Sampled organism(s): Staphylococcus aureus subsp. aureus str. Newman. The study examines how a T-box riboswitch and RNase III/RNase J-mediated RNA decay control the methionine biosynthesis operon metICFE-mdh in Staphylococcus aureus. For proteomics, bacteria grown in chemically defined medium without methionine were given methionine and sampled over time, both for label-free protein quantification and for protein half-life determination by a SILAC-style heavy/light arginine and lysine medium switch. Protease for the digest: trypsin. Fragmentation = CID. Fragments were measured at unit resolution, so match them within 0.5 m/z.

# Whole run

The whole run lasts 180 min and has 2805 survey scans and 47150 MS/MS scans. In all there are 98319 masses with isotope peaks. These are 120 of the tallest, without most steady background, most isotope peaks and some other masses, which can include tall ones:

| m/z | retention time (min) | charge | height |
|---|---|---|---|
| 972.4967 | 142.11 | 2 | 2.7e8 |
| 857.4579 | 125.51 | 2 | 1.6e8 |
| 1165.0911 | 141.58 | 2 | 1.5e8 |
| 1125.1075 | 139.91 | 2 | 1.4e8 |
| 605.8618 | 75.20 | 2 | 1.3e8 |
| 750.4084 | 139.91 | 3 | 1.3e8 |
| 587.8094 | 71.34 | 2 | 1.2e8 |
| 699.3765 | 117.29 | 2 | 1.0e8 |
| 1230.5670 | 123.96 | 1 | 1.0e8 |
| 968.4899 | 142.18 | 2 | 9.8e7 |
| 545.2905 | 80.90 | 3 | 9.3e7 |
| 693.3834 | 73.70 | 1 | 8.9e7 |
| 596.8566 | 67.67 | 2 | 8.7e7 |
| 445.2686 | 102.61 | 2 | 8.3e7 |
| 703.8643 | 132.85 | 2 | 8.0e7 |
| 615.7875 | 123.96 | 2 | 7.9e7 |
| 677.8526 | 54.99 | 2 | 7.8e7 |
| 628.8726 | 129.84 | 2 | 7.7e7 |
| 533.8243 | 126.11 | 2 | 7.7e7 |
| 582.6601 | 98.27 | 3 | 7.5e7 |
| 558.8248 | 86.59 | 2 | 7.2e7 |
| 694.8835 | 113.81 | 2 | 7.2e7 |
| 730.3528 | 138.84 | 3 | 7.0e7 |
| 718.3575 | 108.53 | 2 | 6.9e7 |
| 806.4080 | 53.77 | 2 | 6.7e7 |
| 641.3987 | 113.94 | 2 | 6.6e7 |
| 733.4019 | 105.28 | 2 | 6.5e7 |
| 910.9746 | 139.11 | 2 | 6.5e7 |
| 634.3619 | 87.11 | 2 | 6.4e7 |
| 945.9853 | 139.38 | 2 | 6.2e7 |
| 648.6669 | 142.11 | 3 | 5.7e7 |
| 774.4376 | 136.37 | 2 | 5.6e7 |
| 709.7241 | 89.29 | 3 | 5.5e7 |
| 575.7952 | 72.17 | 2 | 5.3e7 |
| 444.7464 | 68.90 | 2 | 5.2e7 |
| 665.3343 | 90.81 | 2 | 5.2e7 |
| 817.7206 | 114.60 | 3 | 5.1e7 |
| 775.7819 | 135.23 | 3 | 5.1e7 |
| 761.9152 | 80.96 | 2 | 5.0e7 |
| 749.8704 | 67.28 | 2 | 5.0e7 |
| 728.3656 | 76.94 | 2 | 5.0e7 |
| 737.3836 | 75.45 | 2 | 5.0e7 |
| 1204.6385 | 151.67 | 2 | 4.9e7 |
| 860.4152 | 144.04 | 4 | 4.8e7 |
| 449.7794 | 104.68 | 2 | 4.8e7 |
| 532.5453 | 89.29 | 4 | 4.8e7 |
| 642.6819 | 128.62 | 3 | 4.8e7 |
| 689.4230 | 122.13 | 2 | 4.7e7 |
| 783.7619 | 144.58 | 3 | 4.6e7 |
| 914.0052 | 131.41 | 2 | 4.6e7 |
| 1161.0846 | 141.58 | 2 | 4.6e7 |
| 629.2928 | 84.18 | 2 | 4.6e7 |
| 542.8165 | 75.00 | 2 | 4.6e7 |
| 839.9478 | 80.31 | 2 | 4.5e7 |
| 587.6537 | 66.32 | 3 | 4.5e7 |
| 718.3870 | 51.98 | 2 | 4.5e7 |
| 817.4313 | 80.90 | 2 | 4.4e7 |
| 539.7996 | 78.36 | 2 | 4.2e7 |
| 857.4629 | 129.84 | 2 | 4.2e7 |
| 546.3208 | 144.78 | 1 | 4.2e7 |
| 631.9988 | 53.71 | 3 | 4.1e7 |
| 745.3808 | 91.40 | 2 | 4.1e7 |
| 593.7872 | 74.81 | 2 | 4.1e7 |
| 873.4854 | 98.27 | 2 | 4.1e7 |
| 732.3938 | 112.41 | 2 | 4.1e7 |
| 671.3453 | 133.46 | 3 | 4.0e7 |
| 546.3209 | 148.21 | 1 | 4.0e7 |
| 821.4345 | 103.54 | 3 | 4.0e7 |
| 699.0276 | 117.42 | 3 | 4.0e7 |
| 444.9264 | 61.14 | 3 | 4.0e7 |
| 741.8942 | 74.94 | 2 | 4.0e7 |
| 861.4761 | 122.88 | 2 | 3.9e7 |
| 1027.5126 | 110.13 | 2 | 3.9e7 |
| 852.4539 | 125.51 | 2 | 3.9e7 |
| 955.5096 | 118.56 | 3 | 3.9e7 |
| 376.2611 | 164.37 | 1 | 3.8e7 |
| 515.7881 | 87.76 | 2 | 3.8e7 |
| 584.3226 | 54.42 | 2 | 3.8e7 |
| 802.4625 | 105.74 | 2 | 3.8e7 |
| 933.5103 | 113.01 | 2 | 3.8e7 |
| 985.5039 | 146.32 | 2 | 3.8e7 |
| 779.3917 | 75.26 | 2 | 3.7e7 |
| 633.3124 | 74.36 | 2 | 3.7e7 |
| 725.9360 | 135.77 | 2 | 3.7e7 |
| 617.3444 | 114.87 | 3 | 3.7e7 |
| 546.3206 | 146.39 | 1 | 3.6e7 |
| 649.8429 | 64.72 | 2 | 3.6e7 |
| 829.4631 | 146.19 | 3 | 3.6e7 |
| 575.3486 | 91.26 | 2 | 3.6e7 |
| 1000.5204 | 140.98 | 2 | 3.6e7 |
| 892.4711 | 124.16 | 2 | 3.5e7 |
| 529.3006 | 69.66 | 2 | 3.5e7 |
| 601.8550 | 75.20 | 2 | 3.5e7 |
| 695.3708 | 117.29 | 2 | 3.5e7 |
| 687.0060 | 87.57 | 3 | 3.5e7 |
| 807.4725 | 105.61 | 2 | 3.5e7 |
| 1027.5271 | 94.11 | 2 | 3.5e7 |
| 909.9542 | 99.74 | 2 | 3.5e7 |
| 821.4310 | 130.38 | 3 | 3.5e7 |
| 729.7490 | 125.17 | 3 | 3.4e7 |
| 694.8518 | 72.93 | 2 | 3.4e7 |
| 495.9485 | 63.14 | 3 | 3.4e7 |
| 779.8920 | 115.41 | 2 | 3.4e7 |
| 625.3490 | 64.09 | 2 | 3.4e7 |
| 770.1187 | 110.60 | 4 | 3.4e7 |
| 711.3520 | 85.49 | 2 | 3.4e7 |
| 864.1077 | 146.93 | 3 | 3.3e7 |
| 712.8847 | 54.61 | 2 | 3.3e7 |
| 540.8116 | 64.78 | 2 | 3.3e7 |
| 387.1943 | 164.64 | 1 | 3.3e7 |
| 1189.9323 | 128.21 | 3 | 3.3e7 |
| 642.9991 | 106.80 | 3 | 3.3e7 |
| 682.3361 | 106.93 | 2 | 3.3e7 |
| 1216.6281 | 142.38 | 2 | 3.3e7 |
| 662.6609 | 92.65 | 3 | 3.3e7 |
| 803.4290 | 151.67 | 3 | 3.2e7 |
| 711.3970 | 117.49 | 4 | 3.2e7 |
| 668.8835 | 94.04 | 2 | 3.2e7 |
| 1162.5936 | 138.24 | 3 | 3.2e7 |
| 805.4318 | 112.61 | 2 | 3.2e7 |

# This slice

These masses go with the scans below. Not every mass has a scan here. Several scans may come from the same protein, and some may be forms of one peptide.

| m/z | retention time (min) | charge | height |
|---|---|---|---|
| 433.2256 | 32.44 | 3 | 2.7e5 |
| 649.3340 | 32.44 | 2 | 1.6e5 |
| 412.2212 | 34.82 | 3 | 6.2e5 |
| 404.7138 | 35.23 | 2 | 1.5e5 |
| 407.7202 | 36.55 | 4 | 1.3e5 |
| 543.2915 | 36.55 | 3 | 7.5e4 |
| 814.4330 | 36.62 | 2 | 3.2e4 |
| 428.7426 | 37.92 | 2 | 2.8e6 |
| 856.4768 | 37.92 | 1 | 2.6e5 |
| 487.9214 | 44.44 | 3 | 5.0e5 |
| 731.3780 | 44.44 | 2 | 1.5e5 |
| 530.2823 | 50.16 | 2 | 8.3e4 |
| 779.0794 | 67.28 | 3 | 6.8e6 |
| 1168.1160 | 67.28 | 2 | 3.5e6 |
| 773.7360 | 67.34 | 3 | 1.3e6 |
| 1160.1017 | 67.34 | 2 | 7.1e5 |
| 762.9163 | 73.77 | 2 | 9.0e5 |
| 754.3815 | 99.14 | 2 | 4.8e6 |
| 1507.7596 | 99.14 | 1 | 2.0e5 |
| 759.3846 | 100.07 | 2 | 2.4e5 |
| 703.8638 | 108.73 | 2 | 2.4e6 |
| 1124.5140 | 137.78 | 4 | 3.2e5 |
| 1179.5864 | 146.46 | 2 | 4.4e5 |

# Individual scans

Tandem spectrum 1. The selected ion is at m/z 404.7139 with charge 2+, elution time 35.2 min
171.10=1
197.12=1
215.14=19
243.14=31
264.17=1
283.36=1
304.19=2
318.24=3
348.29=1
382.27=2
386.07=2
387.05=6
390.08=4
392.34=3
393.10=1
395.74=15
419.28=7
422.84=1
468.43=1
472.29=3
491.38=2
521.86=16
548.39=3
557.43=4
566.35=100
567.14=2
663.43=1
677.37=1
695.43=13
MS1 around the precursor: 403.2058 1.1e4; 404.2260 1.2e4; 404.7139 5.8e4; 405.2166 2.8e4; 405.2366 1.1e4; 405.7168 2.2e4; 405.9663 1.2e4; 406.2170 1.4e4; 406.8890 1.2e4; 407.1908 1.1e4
Explained peaks: 318.24 y3 | 419.28 y4 | 566.35 y5 | 695.43 y6 | 243.14 b2 | 491.38 b4 | 215.14 a2 | 395.74 precursor-H2O^2+
Top hit: IEFTGNK
ID confidence: high
Not ruled out: none

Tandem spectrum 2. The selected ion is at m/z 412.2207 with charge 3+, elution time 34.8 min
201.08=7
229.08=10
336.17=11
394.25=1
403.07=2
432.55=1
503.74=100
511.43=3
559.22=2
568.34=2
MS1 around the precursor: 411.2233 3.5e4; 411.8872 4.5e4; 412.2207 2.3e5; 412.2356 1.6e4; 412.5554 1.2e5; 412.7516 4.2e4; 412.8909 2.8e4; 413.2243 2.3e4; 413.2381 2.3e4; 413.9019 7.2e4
Explained peaks: 503.74 y8^2+ | 336.17 y8^3+ | 568.34 y9^2+ | 229.08 b2 | 201.08 a2
Top hit: VEPAMIENR[Label:13C(6)15N(4)]R[Label:13C(6)15N(4)]
ID confidence: low
Not ruled out: none

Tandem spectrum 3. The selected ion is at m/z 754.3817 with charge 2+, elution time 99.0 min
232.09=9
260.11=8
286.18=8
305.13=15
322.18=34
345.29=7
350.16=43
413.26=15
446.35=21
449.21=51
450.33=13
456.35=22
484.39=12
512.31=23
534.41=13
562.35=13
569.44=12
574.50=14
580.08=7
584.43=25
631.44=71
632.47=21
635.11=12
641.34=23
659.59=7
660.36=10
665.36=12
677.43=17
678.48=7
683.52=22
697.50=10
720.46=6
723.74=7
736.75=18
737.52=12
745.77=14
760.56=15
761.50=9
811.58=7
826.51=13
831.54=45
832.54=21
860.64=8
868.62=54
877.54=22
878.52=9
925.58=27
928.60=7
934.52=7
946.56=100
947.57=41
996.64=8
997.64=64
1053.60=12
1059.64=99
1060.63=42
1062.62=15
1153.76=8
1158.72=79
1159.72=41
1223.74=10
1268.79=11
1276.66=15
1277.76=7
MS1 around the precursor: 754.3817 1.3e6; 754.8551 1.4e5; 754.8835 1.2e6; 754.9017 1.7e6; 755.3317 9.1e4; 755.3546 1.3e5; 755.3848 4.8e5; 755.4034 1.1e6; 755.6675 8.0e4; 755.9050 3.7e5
Explained peaks: 232.09 y2 | 345.29 y3 | 446.35 y4 | 574.50 y5 | 631.44 y6 | 760.56 y7 | 831.54 y8 | 946.56 y9 | 1059.64 y10 | 1158.72 y11 | 580.08 y11^2+ | 350.16 b2 | 449.21 b3 | 562.35 b4 | 677.43 b5 | 877.54 b7 | 934.52 b8 | 1062.62 b9 | 1276.66 b11 | 928.60 y9-H2O | 659.59 b5-H2O | 322.18 a2 | 534.41 a4 | 720.46 a6 | 745.77 precursor-H2O^2+ | 450.33 b3 iso1 | 632.47 y6 iso1 | 678.48 b5 iso1 | 761.50 y7 iso1 | 832.54 y8 iso1 | 878.52 b7 iso1 | 947.57 y9 iso1 | 1060.63 y10 iso1 | 1159.72 y11 iso1 | 1277.76 b11 iso1
Top hit: WYVIDAEGQTLGR
ID confidence: high
Not ruled out: none

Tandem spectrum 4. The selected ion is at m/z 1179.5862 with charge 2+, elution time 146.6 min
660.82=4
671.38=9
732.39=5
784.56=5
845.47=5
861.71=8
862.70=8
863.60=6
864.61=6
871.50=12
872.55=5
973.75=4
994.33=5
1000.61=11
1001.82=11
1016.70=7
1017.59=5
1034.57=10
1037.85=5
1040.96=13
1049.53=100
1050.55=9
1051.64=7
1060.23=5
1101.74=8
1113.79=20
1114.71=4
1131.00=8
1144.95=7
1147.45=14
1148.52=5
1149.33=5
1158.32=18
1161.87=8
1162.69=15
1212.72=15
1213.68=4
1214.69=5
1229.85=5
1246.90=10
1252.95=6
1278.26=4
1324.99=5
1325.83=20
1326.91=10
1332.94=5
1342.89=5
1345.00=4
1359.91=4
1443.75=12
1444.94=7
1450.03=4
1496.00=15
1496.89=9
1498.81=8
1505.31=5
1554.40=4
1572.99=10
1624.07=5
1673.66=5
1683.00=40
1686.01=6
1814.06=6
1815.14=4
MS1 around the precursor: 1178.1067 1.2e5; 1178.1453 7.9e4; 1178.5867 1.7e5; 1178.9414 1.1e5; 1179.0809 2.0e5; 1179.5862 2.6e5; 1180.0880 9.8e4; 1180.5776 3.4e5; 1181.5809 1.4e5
Explained peaks: 864.61 y8 | 1342.89 y12 | 1443.75 y13 | 1162.69 y11-NH3 or b10-NH3 | 1444.94 y13 iso1
Top hit: EGMEVQIQTYEGETIGVELPK[Label:13C(6)15N(2)]
ID confidence: very low
Not ruled out: none

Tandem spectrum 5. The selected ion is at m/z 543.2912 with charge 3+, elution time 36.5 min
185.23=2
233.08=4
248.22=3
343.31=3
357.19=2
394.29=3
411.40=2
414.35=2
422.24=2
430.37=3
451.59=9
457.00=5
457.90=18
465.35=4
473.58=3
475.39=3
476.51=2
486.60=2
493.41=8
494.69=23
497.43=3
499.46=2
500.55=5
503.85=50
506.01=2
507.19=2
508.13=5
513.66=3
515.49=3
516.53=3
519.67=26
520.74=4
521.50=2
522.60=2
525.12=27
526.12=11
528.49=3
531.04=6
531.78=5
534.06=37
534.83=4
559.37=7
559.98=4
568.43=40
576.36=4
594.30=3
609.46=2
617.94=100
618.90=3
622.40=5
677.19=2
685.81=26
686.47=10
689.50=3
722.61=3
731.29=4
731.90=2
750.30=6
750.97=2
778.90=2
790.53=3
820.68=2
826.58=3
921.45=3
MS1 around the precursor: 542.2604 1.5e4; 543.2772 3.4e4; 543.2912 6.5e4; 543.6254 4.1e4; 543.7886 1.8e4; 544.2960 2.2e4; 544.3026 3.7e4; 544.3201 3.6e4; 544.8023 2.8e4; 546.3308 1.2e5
Explained peaks: 185.23 y1 | 465.35 y3 | 503.85 y8^2+ | 568.43 y9^2+ | 617.94 y10^2+ | 685.81 y11^2+ | 457.90 y11^3+ | 519.67 y13^3+ | 394.29 b4 | 493.41 b5 | 622.40 b6 | 790.53 b8 | 921.45 b9 | 576.36 y4-H2O | 689.50 y5-H2O | 494.69 y8-H2O^2+ or y12-H2O^3+
Top hit: AGEK[Label:13C(6)15N(2)]VEPAMIENR[Label:13C(6)15N(4)]R[Label:13C(6)15N(4)]
ID confidence: high
Not ruled out: none

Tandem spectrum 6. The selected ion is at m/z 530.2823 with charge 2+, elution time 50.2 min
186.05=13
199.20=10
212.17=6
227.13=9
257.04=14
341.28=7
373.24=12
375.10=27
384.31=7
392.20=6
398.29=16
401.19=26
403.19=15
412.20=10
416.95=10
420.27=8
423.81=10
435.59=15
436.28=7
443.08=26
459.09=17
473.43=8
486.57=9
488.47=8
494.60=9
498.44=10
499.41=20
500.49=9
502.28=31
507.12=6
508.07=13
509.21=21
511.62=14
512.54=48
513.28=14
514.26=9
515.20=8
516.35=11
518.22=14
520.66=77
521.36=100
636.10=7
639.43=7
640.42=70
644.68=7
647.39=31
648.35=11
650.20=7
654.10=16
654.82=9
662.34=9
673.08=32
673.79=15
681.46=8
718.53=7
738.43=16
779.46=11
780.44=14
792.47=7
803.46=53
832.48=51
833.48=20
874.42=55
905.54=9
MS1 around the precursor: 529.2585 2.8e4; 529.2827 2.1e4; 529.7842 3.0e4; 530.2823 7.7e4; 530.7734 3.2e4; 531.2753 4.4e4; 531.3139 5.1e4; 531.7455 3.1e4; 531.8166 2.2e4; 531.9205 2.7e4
Explained peaks: 212.17 y2 | 398.29 y4 | 640.42 y6 | 803.46 y7 | 874.42 y8 | 186.05 b2 | 257.04 b3 | 420.27 b4 | 662.34 b6 | 905.54 b9 | 403.19 b4-NH3 | 516.35 b5-NH3 | 392.20 a4 | 521.36 precursor-H2O^2+
Top hit: ANAYLESVGK[Label:13C(6)15N(2)]
ID confidence: high
Not ruled out: none

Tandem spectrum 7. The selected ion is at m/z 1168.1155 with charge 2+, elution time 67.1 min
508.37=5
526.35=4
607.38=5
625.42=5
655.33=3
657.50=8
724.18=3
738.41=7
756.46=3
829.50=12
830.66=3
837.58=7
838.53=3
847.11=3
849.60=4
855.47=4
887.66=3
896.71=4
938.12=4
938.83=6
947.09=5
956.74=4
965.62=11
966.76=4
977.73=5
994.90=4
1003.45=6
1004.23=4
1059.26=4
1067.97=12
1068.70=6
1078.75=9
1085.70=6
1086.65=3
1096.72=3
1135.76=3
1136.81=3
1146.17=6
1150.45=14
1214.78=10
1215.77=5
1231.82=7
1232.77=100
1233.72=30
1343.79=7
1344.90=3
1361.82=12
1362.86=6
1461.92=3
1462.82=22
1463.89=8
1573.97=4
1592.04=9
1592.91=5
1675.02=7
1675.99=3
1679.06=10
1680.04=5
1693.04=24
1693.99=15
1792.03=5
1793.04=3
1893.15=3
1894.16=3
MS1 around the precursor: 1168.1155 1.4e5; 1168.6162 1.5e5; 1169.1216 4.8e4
Explained peaks: 657.50 y7 | 829.50 y9 | 965.62 y10 | 1078.75 y11 | 1135.76 y12 | 1232.77 y13 | 1361.82 y14 | 1462.82 y15 | 1592.04 y16 | 1693.04 y17 | 847.11 y17^2+ | 1792.03 y18 | 896.71 y18^2+ | 1893.15 y19 | 947.09 y19^2+ | 1067.97 y21^2+ | 1679.06 b16 | 1214.78 y13-H2O | 1343.79 y14-H2O | 1573.97 y16-H2O | 1675.02 y17-H2O | 526.35 b5-H2O | 625.42 b6-H2O | 855.47 b8-H2O | 956.74 b9-H2O | 1085.70 b10-H2O | 830.66 y9 iso1 | 966.76 y10 iso1 | 1233.72 y13 iso1 | 1362.86 y14 iso1 | 1463.89 y15 iso1 | 1592.91 y16 iso1 | 1680.04 b16 iso1 | 1693.99 y17 iso1 | 1793.04 y18 iso1 | 1894.16 y19 iso1
Top hit: TVELTVTETEPGIK[Label:13C(6)15N(2)]GDTATGATK[Label:13C(6)15N(2)]
ID confidence: high
Not ruled out: none

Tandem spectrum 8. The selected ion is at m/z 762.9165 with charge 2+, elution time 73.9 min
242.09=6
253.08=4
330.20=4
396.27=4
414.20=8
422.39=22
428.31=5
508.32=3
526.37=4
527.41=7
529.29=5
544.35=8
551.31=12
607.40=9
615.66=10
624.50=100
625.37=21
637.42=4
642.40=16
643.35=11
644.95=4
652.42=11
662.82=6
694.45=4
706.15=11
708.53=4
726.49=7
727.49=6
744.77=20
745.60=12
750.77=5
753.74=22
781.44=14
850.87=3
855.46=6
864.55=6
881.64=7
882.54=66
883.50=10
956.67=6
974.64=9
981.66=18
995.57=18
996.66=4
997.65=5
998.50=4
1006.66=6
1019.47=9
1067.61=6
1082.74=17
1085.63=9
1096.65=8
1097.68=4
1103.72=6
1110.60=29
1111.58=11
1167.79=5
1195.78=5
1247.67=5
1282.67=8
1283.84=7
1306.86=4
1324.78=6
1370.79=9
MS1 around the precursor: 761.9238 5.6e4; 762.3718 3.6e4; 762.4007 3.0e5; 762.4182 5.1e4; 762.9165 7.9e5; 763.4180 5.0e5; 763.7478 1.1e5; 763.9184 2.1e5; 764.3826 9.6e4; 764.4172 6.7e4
Relative to scan 7, this peptide measures about 810.40 Da lighter. Moved by the same mass: that scan's y13 to 422.39 (y4 here), y14 to 551.31 (y5 here), y15 to 652.42 (y6 here), y16 to 781.44 (y7 here), y17 to 882.54 (y8 here).
Explained peaks: 422.39 y4 | 551.31 y5 | 652.42 y6 | 781.44 y7 | 882.54 y8 | 981.66 y9 | 1082.74 y10 | 1195.78 y11 | 1324.78 y12 | 330.20 b3 | 544.35 b5 | 974.64 b9 | 1103.72 b10 | 1370.79 b13 | 864.55 y8-H2O | 1306.86 y12-H2O | 526.37 b5-H2O | 726.49 b7-H2O | 855.46 b8-H2O | 956.67 b9-H2O | 1085.63 b10-H2O | 753.74 precursor-H2O^2+ | 883.50 y8 iso1
Top hit: TVELTVTETEPGIK[Label:13C(6)15N(2)]
ID confidence: high
Not ruled out: none

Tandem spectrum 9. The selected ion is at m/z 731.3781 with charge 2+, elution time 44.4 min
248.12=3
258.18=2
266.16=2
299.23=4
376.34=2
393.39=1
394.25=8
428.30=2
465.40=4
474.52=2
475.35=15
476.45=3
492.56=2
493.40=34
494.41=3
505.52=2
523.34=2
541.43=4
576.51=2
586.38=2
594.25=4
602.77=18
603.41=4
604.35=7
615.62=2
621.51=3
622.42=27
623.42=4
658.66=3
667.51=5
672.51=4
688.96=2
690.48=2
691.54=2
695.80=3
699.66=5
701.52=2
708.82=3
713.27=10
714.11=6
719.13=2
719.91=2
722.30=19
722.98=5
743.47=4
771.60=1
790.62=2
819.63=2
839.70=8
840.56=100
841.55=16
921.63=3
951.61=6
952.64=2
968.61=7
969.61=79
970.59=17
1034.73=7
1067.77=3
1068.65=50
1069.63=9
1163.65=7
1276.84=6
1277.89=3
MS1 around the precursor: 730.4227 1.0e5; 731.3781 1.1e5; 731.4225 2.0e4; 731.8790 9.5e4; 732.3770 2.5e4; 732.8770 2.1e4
Relative to scan 5, the neutral mass is about 166.11 Da lighter. Recurring here: scan 5's b4, b5, b6 and b9. Shifted by that mass, divided by the ion's charge: scan 5's y3 to 299.23 (y2 here), y11^2+ to 602.77 (y10^2+ here).
Explained peaks: 299.23 y2 | 428.30 y3 | 541.43 y4 | 672.51 y5 | 743.47 y6 | 840.56 y7 | 969.61 y8 | 1068.65 y9 | 602.77 y10^2+ | 667.51 y11^2+ | 258.18 b3 | 394.25 b4 | 493.40 b5 | 622.42 b6 | 921.63 b9 | 1034.73 b10 | 1163.65 b11 | 951.61 y8-H2O | 376.34 b4-H2O | 475.35 b5-H2O | 604.35 b6-H2O | 465.40 a5 | 722.30 precursor-H2O^2+ | 494.41 b5 iso1 | 623.42 b6 iso1 | 841.55 y7 iso1 | 970.59 y8 iso1 | 1069.63 y9 iso1
Top hit: AGEK[Label:13C(6)15N(2)]VEPAMIENR[Label:13C(6)15N(4)]
ID confidence: high
Not ruled out: none

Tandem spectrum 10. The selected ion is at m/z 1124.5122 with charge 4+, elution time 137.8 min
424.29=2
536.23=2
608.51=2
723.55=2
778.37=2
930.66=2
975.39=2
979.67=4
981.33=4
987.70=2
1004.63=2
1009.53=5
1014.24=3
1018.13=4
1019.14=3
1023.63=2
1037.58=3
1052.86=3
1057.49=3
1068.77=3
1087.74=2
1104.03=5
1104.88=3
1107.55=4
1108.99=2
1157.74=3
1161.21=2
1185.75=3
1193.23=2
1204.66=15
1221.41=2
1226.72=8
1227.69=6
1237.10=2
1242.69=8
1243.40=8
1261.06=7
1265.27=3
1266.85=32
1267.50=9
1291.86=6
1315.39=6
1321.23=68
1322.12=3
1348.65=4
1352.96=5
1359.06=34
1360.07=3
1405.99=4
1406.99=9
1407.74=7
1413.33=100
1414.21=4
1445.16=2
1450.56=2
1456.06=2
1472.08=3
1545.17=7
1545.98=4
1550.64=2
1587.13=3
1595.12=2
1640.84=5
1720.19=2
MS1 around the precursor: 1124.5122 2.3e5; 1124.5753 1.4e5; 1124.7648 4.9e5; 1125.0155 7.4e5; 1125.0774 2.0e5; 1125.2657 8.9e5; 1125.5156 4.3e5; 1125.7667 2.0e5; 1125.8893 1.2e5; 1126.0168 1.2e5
Explained peaks: 930.66 y15^2+ | 1226.72 y20^2+ | 536.23 b4 | 1407.74 b12 | 1406.99 y35-H2O^3+ or y35-NH3^3+
Top hit: MQYLYADGDNHVFMDNESFEQTELSSDYLK[Label:13C(6)15N(2)]EELNYLK[Label:13C(6)15N(2)]
ID confidence: medium
Not ruled out: none

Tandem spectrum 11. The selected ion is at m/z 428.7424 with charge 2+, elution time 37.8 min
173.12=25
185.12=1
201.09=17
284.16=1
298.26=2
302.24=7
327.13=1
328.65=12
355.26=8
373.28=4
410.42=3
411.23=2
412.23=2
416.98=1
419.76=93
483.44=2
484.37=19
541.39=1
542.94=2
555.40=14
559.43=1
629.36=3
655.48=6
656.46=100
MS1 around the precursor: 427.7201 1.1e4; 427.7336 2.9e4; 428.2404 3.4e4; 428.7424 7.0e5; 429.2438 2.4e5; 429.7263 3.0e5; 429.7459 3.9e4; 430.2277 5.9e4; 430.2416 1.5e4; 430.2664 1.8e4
Explained peaks: 298.26 y2 | 484.37 y4 | 555.40 y5 | 656.46 y6 | 328.65 y6^2+ | 201.09 b2 | 302.24 b3 | 373.28 b4 | 410.42 y3-NH3 | 355.26 b4-H2O | 655.48 b7-NH3 | 173.12 a2 | 419.76 precursor-H2O^2+
Top hit: SITAGELR[Label:13C(6)15N(4)]
ID confidence: high
Not ruled out: none

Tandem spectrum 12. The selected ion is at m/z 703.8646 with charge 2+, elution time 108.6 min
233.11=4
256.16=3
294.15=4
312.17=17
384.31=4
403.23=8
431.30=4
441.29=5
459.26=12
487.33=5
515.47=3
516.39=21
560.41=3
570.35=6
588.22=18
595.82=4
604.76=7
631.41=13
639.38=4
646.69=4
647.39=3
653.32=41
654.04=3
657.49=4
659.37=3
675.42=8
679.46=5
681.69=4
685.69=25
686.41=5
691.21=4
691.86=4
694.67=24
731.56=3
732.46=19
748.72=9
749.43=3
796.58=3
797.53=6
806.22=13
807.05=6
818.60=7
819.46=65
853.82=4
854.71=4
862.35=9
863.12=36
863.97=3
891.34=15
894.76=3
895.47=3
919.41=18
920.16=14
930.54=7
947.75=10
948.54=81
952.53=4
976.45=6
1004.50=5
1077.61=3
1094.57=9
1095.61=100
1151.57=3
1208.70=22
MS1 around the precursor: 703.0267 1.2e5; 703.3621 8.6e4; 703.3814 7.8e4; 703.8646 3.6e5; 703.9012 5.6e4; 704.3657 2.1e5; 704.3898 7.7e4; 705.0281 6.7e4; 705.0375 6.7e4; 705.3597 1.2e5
Explained peaks: 256.16 y2 | 403.23 y3 | 516.39 y4 | 631.41 y5 | 732.46 y6 | 819.46 y7 | 948.54 y8 | 1095.61 y9 | 1208.70 y10 | 653.32 y11^2+ | 312.17 b3 | 459.26 b4 | 588.22 b5 | 675.42 b6 | 891.34 b8 | 1004.50 b9 | 1151.57 b10 | 930.54 y8-H2O | 1077.61 y9-H2O | 294.15 b3-H2O | 441.29 b4-H2O | 570.35 b5-H2O | 657.49 b6-H2O | 431.30 a4 | 560.41 a5 | 647.39 a6
Top hit: TPIFESTDLFAR[Label:13C(6)15N(4)]
ID confidence: high
Not ruled out: none

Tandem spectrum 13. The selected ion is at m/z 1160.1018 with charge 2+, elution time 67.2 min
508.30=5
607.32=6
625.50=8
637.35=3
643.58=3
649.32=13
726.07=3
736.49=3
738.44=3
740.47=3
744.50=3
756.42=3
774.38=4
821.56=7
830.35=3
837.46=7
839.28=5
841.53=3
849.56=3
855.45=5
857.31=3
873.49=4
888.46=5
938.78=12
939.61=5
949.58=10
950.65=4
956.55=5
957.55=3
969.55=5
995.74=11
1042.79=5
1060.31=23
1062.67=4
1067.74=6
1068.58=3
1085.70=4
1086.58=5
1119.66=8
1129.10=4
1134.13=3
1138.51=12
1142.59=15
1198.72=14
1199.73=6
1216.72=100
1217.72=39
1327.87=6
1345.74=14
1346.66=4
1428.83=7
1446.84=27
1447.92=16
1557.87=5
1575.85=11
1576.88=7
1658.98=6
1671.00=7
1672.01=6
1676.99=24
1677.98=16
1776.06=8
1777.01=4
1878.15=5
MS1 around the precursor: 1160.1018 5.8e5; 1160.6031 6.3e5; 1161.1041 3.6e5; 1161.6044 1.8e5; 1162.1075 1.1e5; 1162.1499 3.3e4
Relative to scan 7, this peptide measures about 16.03 Da lighter. Shifted by that mass: scan 7's y10 to 949.58, y11 to 1062.67, y12 to 1119.66, y13 to 1216.72, y14 to 1345.74.
Explained peaks: 649.32 y7 | 821.56 y9 | 949.58 y10 | 1062.67 y11 | 1119.66 y12 | 1216.72 y13 | 1345.74 y14 | 1446.84 y15 | 1575.85 y16 | 1676.99 y17 | 1776.06 y18 | 888.46 y18^2+ | 995.74 y20^2+ | 1060.31 y21^2+ | 643.58 b6 | 744.50 b7 | 873.49 b8 | 1671.00 b16 | 1198.72 y13-H2O | 1327.87 y14-H2O | 1428.83 y15-H2O | 1557.87 y16-H2O | 1658.98 y17-H2O | 625.50 b6-H2O | 855.45 b8-H2O | 956.55 b9-H2O | 1085.70 b10-H2O | 950.65 y10 iso1 | 1217.72 y13 iso1 | 1346.66 y14 iso1 | 1447.92 y15 iso1 | 1576.88 y16 iso1 | 1672.01 b16 iso1 | 1677.98 y17 iso1 | 1777.01 y18 iso1
Top hit: TVELTVTETEPGIKGDTATGATK
ID confidence: high
Not ruled out: none

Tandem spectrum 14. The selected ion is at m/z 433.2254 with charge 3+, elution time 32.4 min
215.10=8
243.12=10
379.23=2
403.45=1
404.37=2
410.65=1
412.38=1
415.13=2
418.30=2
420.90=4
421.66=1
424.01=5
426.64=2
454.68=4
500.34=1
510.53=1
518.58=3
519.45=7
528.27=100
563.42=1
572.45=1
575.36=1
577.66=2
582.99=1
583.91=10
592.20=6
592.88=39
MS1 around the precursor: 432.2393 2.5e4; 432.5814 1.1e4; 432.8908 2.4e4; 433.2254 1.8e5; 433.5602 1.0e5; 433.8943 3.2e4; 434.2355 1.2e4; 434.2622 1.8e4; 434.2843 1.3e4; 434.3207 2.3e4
Explained peaks: 454.68 y8^2+ | 528.27 y9^2+ | 592.88 y10^2+ | 243.12 b2 | 519.45 y9-H2O^2+ | 583.91 y10-H2O^2+ | 215.10 a2
Top hit: IEFTGNK[Label:13C(6)15N(2)]ETDK[Label:13C(6)15N(2)]
ID confidence: high
Not ruled out: none

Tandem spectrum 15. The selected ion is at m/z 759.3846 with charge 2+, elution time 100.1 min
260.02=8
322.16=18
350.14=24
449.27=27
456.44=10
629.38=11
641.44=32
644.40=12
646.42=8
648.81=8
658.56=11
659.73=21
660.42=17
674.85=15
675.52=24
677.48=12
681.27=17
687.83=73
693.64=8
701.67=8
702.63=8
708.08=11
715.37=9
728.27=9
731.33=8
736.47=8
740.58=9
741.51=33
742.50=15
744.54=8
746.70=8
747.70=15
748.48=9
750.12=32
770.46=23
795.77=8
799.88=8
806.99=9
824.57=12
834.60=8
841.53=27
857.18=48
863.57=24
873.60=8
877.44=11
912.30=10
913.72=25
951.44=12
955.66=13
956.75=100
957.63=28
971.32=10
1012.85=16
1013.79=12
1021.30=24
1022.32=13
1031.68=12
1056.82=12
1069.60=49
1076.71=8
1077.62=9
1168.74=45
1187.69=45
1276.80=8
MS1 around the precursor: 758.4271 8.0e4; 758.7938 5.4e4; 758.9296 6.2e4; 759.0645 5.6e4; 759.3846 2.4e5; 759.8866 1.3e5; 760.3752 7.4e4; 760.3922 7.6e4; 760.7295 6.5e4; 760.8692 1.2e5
Relative to scan 3, the neutral mass is about 10.01 Da heavier. Shared peaks include scan 3's b2, b3, b5, b7 and b11. Shifted by that mass: that scan's y4 to 456.44, y6 to 641.44, y7 to 770.46, y8 to 841.53, y9 to 956.75.
Explained peaks: 456.44 y4 | 641.44 y6 | 770.46 y7 | 841.53 y8 | 956.75 y9 | 1069.60 y10 | 1168.74 y11 | 350.14 b2 | 449.27 b3 | 677.48 b5 | 877.44 b7 | 1276.80 b11 | 322.16 a2 | 750.12 precursor-H2O^2+ | 957.63 y9 iso1
Top hit: WYVIDAEGQTLGR[Label:13C(6)15N(4)]
ID confidence: high
Not ruled out: none

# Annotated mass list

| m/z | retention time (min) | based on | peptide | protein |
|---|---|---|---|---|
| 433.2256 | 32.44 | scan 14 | IEFTGNK[Label:13C(6)15N(2)]ETDK[Label:13C(6)15N(2)] | rplM |
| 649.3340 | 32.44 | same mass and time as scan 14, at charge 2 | IEFTGNK[Label:13C(6)15N(2)]ETDK[Label:13C(6)15N(2)] | rplM |
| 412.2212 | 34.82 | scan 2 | VEPAMIENR[Label:13C(6)15N(4)]R[Label:13C(6)15N(4)] (uncertain) | efp, if the peptide is right |
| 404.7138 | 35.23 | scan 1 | IEFTGNK | rplM |
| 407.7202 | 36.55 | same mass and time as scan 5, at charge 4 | AGEK[Label:13C(6)15N(2)]VEPAMIENR[Label:13C(6)15N(4)]R[Label:13C(6)15N(4)] | efp |
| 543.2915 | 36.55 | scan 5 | AGEK[Label:13C(6)15N(2)]VEPAMIENR[Label:13C(6)15N(4)]R[Label:13C(6)15N(4)] | efp |
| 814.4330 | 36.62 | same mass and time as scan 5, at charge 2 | AGEK[Label:13C(6)15N(2)]VEPAMIENR[Label:13C(6)15N(4)]R[Label:13C(6)15N(4)] | efp |
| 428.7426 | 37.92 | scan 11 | SITAGELR[Label:13C(6)15N(4)] | rplM |
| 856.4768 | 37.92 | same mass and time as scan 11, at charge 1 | SITAGELR[Label:13C(6)15N(4)] | rplM |
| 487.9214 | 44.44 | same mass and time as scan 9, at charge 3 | AGEK[Label:13C(6)15N(2)]VEPAMIENR[Label:13C(6)15N(4)] | efp |
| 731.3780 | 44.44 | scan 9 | AGEK[Label:13C(6)15N(2)]VEPAMIENR[Label:13C(6)15N(4)] | efp |
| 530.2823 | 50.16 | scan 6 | ANAYLESVGK[Label:13C(6)15N(2)] | ung |
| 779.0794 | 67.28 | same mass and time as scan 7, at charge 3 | TVELTVTETEPGIK[Label:13C(6)15N(2)]GDTATGATK[Label:13C(6)15N(2)] | efp |
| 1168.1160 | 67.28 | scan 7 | TVELTVTETEPGIK[Label:13C(6)15N(2)]GDTATGATK[Label:13C(6)15N(2)] | efp |
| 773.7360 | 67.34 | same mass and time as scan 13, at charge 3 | TVELTVTETEPGIKGDTATGATK | efp |
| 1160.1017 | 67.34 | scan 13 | TVELTVTETEPGIKGDTATGATK | efp |
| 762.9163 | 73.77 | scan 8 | TVELTVTETEPGIK[Label:13C(6)15N(2)] | efp |
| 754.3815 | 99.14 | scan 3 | WYVIDAEGQTLGR | rplM |
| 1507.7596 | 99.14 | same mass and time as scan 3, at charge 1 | WYVIDAEGQTLGR | rplM |
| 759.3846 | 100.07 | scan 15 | WYVIDAEGQTLGR[Label:13C(6)15N(4)] | rplM |
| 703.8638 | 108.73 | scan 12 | TPIFESTDLFAR[Label:13C(6)15N(4)] | hisS |
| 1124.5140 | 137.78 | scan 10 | MQYLYADGDNHVFMDNESFEQTELSSDYLK[Label:13C(6)15N(2)]EELNYLK[Label:13C(6)15N(2)] (uncertain) | efp, if the peptide is right |
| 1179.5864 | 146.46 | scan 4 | EGMEVQIQTYEGETIGVELPK[Label:13C(6)15N(2)] (only a guess) | efp, if the peptide is right |

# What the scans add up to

- Scans 1, 3, 11, 14 and 15: 4 peptides of Large ribosomal subunit protein uL13 (rplM, A6QJ60). These scans cover residues 16-28, 63-73 and 87-94 of its 145 residues.
- Scans 5, 7, 8, 9 and 13: 4 peptides of Elongation factor P (efp, A6QH73). These scans cover residues 56-69 and 128-150 of its 185 residues. Scans 2, 4 and 10 may belong here too.